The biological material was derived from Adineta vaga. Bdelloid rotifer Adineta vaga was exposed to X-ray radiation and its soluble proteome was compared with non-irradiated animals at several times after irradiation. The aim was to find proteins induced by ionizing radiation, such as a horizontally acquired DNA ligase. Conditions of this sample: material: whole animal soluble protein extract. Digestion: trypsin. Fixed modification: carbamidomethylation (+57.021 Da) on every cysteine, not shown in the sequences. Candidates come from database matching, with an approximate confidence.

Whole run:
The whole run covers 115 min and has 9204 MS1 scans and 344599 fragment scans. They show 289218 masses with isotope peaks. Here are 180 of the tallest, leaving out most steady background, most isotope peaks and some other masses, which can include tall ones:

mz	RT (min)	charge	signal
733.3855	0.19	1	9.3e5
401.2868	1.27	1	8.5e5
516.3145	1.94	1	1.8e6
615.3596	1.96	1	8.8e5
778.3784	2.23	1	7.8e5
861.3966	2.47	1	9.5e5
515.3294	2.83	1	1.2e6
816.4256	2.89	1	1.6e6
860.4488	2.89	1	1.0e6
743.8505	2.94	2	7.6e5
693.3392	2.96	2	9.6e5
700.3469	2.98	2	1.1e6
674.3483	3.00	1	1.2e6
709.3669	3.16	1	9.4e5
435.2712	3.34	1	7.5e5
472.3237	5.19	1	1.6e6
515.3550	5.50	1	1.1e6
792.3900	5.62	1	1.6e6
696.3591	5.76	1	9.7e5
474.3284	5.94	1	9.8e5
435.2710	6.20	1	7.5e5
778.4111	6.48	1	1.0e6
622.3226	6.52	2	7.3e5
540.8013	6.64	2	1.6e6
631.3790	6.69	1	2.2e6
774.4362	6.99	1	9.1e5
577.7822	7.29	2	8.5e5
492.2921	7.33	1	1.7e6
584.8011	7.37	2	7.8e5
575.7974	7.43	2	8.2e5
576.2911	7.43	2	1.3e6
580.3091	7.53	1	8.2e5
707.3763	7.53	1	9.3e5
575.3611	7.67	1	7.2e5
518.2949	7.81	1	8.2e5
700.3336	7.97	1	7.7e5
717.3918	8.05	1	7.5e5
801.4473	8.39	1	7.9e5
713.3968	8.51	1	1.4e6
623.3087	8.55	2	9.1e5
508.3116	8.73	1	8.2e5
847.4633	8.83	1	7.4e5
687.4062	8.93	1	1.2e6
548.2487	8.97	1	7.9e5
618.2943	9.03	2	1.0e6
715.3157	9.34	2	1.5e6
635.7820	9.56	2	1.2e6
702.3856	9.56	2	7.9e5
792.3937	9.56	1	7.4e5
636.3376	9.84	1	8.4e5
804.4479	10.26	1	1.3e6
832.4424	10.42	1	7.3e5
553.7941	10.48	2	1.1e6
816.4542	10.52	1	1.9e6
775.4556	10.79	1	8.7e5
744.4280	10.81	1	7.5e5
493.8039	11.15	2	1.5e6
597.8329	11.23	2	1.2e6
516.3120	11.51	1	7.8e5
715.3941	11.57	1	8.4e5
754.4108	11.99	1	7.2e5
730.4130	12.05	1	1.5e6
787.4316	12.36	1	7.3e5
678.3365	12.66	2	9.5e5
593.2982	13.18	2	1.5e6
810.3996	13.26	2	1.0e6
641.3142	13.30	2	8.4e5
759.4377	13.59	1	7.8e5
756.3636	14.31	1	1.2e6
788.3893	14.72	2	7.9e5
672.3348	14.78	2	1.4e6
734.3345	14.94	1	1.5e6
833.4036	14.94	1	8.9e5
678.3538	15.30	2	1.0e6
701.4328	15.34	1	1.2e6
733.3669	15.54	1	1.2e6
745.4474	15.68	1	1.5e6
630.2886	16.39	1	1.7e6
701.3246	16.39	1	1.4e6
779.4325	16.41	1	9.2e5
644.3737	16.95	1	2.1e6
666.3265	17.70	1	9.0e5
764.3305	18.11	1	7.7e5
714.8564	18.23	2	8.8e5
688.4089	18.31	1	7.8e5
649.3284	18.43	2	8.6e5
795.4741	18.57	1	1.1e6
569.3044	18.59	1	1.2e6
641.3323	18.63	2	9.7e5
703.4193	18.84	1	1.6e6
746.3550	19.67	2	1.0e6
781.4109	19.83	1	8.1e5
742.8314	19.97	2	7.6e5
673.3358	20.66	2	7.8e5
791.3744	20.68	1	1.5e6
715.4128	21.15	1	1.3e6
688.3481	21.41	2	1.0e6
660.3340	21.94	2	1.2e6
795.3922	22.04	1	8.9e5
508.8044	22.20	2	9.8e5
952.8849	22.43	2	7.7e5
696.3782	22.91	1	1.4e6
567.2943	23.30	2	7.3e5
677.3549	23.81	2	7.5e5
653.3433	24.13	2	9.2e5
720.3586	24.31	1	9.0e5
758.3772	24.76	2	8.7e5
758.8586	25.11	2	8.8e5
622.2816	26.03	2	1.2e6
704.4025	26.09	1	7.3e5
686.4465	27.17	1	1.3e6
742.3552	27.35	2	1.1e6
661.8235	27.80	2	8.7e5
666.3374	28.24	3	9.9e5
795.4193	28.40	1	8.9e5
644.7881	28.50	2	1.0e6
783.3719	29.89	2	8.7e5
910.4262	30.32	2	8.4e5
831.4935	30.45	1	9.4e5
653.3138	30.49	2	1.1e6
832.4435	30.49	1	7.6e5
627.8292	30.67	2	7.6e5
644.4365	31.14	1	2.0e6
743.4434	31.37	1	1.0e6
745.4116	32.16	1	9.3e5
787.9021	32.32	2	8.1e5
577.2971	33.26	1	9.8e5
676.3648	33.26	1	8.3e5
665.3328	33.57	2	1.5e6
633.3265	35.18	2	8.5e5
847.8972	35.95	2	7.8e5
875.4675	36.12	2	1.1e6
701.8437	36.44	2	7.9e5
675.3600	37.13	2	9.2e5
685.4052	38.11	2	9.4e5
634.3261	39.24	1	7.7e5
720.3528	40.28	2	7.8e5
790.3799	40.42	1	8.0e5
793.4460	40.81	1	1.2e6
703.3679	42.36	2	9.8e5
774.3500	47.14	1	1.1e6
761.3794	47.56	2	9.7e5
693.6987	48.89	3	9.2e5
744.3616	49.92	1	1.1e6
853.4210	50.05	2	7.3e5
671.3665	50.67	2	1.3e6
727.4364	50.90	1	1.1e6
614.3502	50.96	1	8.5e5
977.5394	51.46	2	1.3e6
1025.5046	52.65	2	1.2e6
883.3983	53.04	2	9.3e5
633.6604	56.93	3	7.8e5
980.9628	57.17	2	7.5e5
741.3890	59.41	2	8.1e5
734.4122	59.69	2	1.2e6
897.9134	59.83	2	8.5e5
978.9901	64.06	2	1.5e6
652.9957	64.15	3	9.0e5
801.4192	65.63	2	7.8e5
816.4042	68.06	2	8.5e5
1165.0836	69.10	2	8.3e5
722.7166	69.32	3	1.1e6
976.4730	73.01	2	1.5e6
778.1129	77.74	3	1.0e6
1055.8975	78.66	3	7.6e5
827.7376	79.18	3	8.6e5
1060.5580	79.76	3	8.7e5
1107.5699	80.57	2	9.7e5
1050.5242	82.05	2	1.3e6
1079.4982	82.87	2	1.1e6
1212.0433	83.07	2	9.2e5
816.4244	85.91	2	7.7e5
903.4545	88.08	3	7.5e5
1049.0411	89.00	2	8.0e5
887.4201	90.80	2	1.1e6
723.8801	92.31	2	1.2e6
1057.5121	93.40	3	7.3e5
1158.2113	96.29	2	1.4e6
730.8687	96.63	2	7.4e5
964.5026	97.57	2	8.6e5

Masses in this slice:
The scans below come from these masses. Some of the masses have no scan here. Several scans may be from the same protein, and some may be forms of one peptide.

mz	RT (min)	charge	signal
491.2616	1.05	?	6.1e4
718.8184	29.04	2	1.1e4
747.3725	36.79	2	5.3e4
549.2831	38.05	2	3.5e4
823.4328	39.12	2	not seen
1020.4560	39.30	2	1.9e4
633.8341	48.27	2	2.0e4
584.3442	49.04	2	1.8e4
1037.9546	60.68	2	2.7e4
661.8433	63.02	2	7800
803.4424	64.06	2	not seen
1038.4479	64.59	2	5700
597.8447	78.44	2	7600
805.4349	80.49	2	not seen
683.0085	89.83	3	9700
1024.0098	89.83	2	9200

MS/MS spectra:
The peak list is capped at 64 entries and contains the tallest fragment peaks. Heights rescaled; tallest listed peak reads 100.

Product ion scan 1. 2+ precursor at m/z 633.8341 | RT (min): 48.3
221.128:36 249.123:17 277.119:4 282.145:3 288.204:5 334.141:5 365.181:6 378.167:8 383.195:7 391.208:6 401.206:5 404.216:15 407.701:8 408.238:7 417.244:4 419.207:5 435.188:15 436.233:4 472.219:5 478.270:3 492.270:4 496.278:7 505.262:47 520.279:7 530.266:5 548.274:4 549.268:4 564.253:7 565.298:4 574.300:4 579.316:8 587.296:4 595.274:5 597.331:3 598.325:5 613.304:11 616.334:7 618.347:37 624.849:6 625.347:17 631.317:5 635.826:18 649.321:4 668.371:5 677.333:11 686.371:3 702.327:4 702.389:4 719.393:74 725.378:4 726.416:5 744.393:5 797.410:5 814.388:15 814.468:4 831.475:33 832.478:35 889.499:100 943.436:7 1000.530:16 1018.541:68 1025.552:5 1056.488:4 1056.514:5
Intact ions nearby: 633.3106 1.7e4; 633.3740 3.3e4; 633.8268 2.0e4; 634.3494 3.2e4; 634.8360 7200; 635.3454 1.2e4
Possible identities: unknown

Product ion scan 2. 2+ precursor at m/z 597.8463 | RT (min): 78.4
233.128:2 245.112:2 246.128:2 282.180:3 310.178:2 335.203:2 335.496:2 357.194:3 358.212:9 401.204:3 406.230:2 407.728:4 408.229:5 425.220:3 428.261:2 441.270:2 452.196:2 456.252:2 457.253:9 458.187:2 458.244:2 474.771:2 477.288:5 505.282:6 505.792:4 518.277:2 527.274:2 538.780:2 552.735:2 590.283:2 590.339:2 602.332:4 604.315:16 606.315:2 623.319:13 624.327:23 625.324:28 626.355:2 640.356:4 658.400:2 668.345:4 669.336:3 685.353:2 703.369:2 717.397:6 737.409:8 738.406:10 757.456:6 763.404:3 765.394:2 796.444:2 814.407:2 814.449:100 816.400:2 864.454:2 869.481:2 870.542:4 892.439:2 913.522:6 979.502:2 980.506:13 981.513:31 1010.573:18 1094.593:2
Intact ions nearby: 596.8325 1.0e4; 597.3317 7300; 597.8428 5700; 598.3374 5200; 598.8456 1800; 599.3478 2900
Possible identities: {"LAPVPLFFYK": "99%"}
Fragment annotation: {"y2": 310.18, "y3": 457.25, "y4": 604.32, "y5": 717.40, "y6": 814.45, "y6 2+": 407.73, "y7": 913.52, "y8": 1010.57, "y8 2+": 505.79, "b3": 282.18, "internal-PLF": 358.21, "internal-LFF": 408.23, "internal-PLFF": 505.28, "internal-PLFFY": 668.35}

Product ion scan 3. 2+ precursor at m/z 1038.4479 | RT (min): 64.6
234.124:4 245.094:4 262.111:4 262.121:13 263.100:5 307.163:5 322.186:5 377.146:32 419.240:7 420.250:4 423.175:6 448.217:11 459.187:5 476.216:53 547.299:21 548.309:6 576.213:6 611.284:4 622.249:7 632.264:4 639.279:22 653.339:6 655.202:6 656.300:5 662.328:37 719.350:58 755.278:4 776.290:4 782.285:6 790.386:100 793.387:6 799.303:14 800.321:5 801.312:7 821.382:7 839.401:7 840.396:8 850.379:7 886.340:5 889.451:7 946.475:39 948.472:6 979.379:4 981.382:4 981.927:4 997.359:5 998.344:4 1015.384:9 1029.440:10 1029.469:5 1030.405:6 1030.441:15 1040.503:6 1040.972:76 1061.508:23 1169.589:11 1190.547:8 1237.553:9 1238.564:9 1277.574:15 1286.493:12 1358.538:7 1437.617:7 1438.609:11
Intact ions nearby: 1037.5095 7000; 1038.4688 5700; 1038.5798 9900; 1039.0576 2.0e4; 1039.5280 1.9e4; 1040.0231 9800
Possible identities: {"NFDVYCSEDGVAGN[+0.9840]GALMR": "98%"}
Fragment annotation: {"y3": 419.24, "y5": 547.30, "y6": 662.33, "y7": 719.35, "y8": 790.39, "y9": 889.45, "y10": 946.48, "y11": 1061.51, "y12": 1190.55, "y13": 1277.57, "y14": 1437.62, "y16 2+": 850.38, "b2": 262.12, "b3": 377.15, "b4": 476.22, "b5": 639.28, "b6": 799.30, "b7": 886.34, "b8": 1015.38, "b11": 1286.49, "b2-NH3": 245.09, "b4-NH3": 459.19, "b5-NH3": 622.25, "b6-NH3": 782.29, "b8-H2O": 997.36, "b8-NH3": 998.34, "a2": 234.12, "a4": 448.22, "a5": 611.28, "p-H2O 2+": 1029.44, "y14 M+1": 1438.61}

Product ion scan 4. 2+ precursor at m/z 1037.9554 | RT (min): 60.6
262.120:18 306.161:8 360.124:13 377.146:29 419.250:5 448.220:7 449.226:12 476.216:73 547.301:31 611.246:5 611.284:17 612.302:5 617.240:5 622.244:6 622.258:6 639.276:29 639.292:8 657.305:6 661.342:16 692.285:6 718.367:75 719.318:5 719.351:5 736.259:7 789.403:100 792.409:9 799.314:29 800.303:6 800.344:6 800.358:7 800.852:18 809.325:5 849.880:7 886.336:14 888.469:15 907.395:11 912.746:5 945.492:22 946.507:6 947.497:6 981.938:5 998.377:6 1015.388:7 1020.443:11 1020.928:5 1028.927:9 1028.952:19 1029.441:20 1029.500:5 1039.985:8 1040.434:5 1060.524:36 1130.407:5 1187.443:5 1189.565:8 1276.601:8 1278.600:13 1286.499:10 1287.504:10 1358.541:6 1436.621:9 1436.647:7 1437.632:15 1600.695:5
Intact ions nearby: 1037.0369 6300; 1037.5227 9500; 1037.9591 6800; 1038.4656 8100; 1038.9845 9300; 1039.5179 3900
Against scan 3, the neutral mass is about 0.98 Da lighter. Shared peaks include scan 3's b4, b5, b6, b7, b8, b11, y3 and y5. Shifted by that mass: scan 3's y6 to 661.34, y7 to 718.37, y8 to 789.40, y9 to 888.47, y10 to 945.49.
Possible identities: {"NFDVYCSEDGVAGNGALMR": "99%"}
Fragment annotation: {"y2": 306.16, "y3": 419.25, "y5": 547.30, "y6": 661.34, "y7": 718.37, "y8": 789.40, "y9": 888.47, "y10": 945.49, "y11": 1060.52, "y12": 1189.57, "y13": 1276.60, "y14": 1436.62, "y15 2+": 800.34, "y16 2+": 849.88, "y17 2+": 907.40, "b2": 262.12, "b3": 377.15, "b4": 476.22, "b5": 639.28, "b6": 799.31, "b7": 886.34, "b8": 1015.39, "b9": 1130.41, "b10": 1187.44, "b11": 1286.50, "b3-NH3": 360.12, "b5-NH3": 622.26, "a4": 448.22, "a5": 611.28, "p-H2O 2+": 1028.95, "p-NH3 2+": 1029.44, "b11 M+1": 1287.50, "y14 M+1": 1437.63}

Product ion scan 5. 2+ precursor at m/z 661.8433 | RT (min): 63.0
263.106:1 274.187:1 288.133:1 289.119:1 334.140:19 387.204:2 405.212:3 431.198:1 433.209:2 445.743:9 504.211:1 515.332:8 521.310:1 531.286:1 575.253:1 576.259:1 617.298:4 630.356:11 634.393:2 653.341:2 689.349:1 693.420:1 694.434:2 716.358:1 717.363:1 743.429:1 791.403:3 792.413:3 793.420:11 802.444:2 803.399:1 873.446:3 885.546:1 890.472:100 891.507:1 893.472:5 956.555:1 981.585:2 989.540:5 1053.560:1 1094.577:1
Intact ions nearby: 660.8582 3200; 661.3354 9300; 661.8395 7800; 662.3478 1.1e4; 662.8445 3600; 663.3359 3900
Possible identities: {"ADFVPYDQLVR": "99%"}
Fragment annotation: {"y2": 274.19, "y4": 515.33, "y5": 630.36, "y6": 793.42, "y7": 890.47, "y7 2+": 445.74, "y8": 989.54, "b3": 334.14, "b4": 433.21, "y7-NH3": 873.45, "a4": 405.21, "internal-PYDQ": 504.21, "internal-PYDQLV": 716.36}

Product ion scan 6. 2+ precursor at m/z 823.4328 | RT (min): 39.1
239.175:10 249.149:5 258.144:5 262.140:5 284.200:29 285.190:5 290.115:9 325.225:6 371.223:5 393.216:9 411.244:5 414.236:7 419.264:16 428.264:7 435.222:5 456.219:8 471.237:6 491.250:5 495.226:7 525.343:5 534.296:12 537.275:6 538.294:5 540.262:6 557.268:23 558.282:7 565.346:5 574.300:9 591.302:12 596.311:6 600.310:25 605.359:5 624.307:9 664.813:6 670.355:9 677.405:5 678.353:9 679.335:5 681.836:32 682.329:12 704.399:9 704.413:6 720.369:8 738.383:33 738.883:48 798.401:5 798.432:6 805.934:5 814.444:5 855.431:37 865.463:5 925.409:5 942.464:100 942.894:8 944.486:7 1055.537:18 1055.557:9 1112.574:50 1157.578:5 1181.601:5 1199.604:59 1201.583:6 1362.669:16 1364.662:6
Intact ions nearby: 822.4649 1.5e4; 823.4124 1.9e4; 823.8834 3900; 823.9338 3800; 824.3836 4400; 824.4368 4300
Possible identities: {"AVLYSGISGQITHGDK": "99%"}
Fragment annotation: {"y2": 262.14, "y4": 456.22, "y5": 557.27, "y6": 670.36, "y7": 798.40, "y8": 855.43, "y9": 942.46, "y10": 1055.56, "y11": 1112.57, "y12": 1199.60, "y12 2+": 600.31, "y13": 1362.67, "y13 2+": 681.84, "y14 2+": 738.38, "b3": 284.20, "b5": 534.30, "b6": 591.30, "b7": 704.40, "y12-H2O": 1181.60, "internal-SGI": 258.14, "y14 2+ M+1": 738.88}

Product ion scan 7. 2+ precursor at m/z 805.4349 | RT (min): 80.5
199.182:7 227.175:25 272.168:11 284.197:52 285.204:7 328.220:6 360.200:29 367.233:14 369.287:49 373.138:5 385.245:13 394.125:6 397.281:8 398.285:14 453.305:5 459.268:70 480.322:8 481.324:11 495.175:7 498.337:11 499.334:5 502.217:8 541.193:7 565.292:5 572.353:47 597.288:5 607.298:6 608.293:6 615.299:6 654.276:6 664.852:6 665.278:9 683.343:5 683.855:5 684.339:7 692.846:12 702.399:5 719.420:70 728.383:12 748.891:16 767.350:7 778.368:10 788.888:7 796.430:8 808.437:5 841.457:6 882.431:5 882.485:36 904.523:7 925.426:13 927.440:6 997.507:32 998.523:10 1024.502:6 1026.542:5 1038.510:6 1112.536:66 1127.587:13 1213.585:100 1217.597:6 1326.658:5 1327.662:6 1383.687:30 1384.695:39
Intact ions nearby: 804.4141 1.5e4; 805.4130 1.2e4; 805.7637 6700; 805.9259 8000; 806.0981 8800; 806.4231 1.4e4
Possible identities: {"ILGITDDYFIVQGR": "99%"}
Fragment annotation: {"y3": 360.20, "y4": 459.27, "y5": 572.35, "y6": 719.42, "y7": 882.49, "y8": 997.51, "y9": 1112.54, "y10": 1213.59, "y10 2+": 607.30, "y11": 1326.66, "y12": 1383.69, "y13 2+": 748.89, "b2": 227.18, "b3": 284.20, "b4": 397.28, "b7": 728.38, "b9": 1038.51, "y6-NH3": 702.40, "y12-H2O 2+": 683.34, "b5-H2O": 480.32, "a2": 199.18, "a4": 369.29, "p-H2O 2+": 796.43, "internal-LGIT": 385.25, "internal-DDY": 394.13, "internal-TDDY": 495.18, "internal-DDYF": 541.19, "y11 M+1": 1327.66, "y12 M+1": 1384.70}

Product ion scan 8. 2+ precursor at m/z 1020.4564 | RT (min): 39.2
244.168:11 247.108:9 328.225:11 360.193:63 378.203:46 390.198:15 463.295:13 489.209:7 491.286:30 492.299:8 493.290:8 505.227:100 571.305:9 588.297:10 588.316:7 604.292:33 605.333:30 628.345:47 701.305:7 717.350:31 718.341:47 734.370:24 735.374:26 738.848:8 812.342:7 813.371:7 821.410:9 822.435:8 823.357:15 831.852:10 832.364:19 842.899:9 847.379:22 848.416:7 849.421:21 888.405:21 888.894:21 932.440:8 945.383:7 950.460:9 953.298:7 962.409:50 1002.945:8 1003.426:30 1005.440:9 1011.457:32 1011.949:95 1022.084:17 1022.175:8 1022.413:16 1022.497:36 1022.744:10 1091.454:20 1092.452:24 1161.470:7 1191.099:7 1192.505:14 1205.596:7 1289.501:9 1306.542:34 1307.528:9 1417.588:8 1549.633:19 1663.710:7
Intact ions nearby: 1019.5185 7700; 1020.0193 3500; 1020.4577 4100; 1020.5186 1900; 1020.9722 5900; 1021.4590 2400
Possible identities: unknown

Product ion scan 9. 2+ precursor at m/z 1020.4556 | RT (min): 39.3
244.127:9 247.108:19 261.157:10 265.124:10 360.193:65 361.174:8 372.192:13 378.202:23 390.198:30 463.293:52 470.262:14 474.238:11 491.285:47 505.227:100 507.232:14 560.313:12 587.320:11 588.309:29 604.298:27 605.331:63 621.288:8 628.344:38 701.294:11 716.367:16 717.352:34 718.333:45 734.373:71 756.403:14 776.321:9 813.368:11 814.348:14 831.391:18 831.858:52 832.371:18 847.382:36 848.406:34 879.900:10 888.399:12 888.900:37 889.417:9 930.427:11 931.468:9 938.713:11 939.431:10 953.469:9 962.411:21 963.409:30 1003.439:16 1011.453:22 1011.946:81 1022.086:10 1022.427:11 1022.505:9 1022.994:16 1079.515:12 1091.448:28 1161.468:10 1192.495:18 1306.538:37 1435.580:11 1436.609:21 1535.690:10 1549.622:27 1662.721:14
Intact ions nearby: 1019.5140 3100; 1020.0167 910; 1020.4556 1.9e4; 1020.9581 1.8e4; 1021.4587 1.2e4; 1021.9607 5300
Possible identities: unassigned

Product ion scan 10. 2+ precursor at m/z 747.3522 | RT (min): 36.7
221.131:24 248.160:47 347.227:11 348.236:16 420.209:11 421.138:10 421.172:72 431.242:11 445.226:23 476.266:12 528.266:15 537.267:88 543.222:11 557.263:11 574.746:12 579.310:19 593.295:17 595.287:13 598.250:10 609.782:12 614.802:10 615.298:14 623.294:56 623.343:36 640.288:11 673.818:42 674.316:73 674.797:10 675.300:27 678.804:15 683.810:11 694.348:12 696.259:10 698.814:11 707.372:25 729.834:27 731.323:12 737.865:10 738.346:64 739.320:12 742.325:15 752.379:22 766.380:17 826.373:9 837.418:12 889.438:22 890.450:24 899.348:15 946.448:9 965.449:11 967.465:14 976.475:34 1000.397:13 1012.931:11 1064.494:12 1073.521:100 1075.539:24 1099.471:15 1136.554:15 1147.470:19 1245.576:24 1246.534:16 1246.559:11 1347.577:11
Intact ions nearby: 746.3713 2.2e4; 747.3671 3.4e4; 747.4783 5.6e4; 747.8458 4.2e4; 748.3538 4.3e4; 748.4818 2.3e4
Possible identities: {"FTGDPSHEFEVTK": "99%"}
Fragment annotation: {"y2": 248.16, "y3": 347.23, "y4": 476.27, "y5": 623.34, "y6": 752.38, "y7": 889.44, "y7 2+": 445.23, "y8": 976.48, "y9": 1073.52, "y9 2+": 537.27, "y11": 1245.58, "y11 2+": 623.29, "y12 2+": 673.82, "b4": 421.17, "b7": 742.33, "b10": 1147.47, "b11": 1246.53, "b12": 1347.58, "y9-H2O 2+": 528.27, "b9-H2O": 1000.40, "a2": 221.13, "p-H2O 2+": 738.35, "internal-HEFE": 543.22}

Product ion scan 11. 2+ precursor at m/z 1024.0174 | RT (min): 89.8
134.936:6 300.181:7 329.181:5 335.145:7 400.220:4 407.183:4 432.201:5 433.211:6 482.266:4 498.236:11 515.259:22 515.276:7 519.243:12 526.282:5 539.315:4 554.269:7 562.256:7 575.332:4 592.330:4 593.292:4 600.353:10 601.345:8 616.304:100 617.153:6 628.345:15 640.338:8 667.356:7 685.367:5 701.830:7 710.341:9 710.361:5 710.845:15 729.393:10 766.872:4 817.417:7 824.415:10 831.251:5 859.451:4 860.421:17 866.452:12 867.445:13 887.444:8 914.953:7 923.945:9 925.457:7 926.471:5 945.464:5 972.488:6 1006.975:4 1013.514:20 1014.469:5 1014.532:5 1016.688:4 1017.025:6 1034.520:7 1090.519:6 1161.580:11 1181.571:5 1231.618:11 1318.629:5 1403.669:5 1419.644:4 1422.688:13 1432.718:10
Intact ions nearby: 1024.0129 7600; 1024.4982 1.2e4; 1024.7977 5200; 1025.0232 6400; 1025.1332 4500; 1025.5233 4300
Possible identities: {"SLQWLGMAFFHIPETNR": "99%"}
Fragment annotation: {"y4": 519.24, "y5": 616.30, "y6": 729.39, "y7": 866.45, "y8": 1013.51, "y10": 1231.62, "y12 2+": 710.34, "y15 2+": 923.95, "b3": 329.18, "b4": 515.26, "b5": 628.35, "b6": 685.37, "b8": 887.44, "b9": 1034.52, "b10": 1181.57, "b11": 1318.63, "y12-NH3 2+": 701.83, "y15-H2O 2+": 914.95, "b4-NH3": 498.24, "b6-H2O": 667.36, "a5": 600.35, "a8": 859.45, "internal-FFH": 432.20, "y12 2+ M+1": 710.85}

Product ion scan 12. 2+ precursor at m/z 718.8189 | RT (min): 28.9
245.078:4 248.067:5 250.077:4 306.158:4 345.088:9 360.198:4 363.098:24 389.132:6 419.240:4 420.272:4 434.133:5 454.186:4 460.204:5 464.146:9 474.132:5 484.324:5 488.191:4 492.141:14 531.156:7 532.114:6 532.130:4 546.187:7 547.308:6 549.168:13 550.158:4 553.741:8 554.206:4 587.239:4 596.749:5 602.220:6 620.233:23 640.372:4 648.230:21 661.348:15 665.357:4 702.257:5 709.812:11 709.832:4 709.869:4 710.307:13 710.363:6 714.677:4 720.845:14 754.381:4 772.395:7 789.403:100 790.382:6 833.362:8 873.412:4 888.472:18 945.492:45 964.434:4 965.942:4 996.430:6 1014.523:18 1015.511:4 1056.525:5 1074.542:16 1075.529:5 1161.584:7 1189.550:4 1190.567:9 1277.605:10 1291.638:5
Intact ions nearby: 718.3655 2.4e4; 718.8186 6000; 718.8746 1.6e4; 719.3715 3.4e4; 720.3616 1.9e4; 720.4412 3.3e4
Possible identities: {"CSDEGVAGNGALMR": "70%"}
Fragment annotation: {"y2": 306.16, "y3": 419.24, "y5": 547.31, "y6": 661.35, "y8": 789.40, "y9": 888.47, "y10": 945.49, "y11": 1074.54, "y12": 1189.55, "b2": 248.07, "b3": 363.10, "b4": 492.14, "b5": 549.17, "b6": 648.23, "y11-H2O": 1056.53, "b3-H2O": 345.09, "b4-H2O": 474.13, "b5-H2O": 531.16, "a4": 464.15, "a6": 620.23, "p-H2O 2+": 709.81, "p-NH3 2+": 710.31, "internal-DE": 245.08, "internal-SDEG": 389.13}

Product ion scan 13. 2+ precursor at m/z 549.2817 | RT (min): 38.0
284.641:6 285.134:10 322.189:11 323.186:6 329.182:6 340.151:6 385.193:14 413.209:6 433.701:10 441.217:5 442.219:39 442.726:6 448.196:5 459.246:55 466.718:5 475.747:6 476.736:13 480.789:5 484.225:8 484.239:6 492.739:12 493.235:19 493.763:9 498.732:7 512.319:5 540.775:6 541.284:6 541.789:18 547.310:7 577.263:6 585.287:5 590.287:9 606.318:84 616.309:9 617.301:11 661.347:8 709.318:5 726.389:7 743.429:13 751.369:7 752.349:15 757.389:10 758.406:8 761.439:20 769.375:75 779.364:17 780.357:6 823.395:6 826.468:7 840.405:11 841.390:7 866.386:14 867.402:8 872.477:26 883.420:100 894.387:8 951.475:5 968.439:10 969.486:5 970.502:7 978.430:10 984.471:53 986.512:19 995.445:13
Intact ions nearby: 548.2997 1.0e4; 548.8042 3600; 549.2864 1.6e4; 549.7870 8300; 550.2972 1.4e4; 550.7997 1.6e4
Possible identities: {"LTNYFHFR": "99%"}
Fragment annotation: {"y2": 322.19, "y3": 459.25, "y4": 606.32, "y5": 769.38, "y5 2+": 385.19, "y6": 883.42, "y6 2+": 442.22, "y7": 984.47, "y7 2+": 492.74, "b3": 329.18, "y5-NH3": 752.35, "y6-NH3": 866.39, "y6-NH3 2+": 433.70, "y7-NH3 2+": 484.23, "p-NH3 2+": 540.78, "internal-FH": 285.13, "internal-YFH": 448.20}

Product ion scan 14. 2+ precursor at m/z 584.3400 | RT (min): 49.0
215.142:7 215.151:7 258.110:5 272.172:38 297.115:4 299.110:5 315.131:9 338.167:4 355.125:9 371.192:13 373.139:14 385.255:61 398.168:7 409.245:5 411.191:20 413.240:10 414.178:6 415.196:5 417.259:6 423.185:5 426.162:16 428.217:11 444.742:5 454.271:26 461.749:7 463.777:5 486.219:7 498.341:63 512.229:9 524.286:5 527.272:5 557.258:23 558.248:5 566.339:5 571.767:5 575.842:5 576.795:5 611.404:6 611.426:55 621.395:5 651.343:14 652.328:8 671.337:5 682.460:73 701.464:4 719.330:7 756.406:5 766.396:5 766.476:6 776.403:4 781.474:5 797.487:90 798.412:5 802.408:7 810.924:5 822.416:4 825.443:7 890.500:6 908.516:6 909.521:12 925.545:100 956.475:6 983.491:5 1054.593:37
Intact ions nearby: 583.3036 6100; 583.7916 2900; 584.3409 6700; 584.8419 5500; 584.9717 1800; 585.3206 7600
Possible identities: {"IEQDALIIPR": "99%"}
Fragment annotation: {"y2": 272.17, "y3": 385.26, "y4": 498.34, "y5": 611.43, "y6": 682.46, "y7": 797.49, "y8": 925.55, "y9": 1054.59, "b3": 371.19, "b4": 486.22, "b5": 557.26, "y8-NH3": 908.52, "y8-H2O 2+": 454.27, "b6-H2O": 652.33, "b7-NH3": 766.40, "a2": 215.14, "internal-EQ": 258.11, "internal-QDA": 315.13, "internal-DALI": 413.24}

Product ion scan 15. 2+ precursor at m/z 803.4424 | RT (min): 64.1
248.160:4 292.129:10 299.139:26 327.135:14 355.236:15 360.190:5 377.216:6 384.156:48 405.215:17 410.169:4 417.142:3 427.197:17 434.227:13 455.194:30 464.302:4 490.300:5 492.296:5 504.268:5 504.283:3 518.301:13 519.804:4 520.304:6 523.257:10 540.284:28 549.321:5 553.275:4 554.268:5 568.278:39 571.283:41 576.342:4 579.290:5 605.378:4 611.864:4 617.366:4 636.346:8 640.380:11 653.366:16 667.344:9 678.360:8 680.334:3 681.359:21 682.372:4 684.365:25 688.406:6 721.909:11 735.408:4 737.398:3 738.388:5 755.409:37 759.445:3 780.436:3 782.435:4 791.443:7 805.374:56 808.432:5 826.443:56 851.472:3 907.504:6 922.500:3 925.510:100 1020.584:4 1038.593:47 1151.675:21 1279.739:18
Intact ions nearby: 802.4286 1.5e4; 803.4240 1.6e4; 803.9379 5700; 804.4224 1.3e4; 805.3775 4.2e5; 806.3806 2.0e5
Possible identities: {"YYGALIVAALHGETK": "99%"}
Fragment annotation: {"y2": 248.16, "y4": 434.23, "y5": 571.28, "y6": 684.37, "y7": 755.41, "y8": 826.44, "y9": 925.51, "y10": 1038.59, "y10 2+": 519.80, "y11": 1151.68, "y11 2+": 576.34, "y12 2+": 611.86, "y13": 1279.74, "y13 2+": 640.38, "y14 2+": 721.91, "b2": 327.14, "b3": 384.16, "b4": 455.19, "b5": 568.28, "b6": 681.36, "b7": 780.44, "b8": 851.47, "b9": 922.50, "y5-H2O": 553.28, "y6-NH3": 667.34, "y7-H2O": 737.40, "y7-NH3": 738.39, "y8-H2O": 808.43, "y8-NH3 2+": 405.22, "y9-H2O": 907.50, "y10-H2O": 1020.58, "a2": 299.14, "a4": 427.20, "a5": 540.28, "a6": 653.37, "internal-YGA": 292.13, "internal-GALI": 355.24}

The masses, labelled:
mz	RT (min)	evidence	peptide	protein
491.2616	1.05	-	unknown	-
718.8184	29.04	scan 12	CSDEGVAGNGALMR (uncertain)	-
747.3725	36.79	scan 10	FTGDPSHEFEVTK	Radial spoke head protein 9 homolog (A0A814KS69)
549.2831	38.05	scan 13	LTNYFHFR	Radial spoke head protein 9 homolog (A0A814KS69)
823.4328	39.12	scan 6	AVLYSGISGQITHGDK	SAM domain-containing protein (A0A815PZ21)
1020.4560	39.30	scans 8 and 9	unknown	-
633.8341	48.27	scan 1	unknown	-
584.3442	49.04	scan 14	IEQDALIIPR	Radial spoke head protein 9 homolog (A0A814KS69)
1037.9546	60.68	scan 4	NFDVYCSEDGVAGNGALMR	a variant or close relative of SAM domain-containing protein (A0A815PZ21)
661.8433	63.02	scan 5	ADFVPYDQLVR	SAM domain-containing protein (A0A815PZ21)
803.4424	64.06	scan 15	YYGALIVAALHGETK	SAM domain-containing protein (A0A815PZ21)
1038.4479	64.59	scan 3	NFDVYCSEDGVAGN[+0.9840]GALMR	a variant or close relative of SAM domain-containing protein (A0A815PZ21)
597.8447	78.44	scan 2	LAPVPLFFYK	SAM domain-containing protein (A0A815PZ21)
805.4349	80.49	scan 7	ILGITDDYFIVQGR	Radial spoke head protein 9 homolog (A0A814KS69)
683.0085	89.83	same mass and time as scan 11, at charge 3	SLQWLGMAFFHIPETNR	Radial spoke head protein 9 homolog (A0A814KS69)
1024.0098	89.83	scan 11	SLQWLGMAFFHIPETNR	Radial spoke head protein 9 homolog (A0A814KS69)

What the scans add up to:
- Scans 2, 3, 4, 5, 6 and 15: 5 peptides of SAM domain-containing protein (EDS130_LOCUS39850, A0A815PZ21, Adineta ricciae) or of its close relatives.
- Scans 7, 10, 11, 13 and 14: 5 peptides of Radial spoke head protein 9 homolog (EDS130_LOCUS2172, A0A814KS69, Adineta ricciae). These scans cover residues 52-65, 105-117, 150-159, 187-194 and 243-259 of its 278 residues.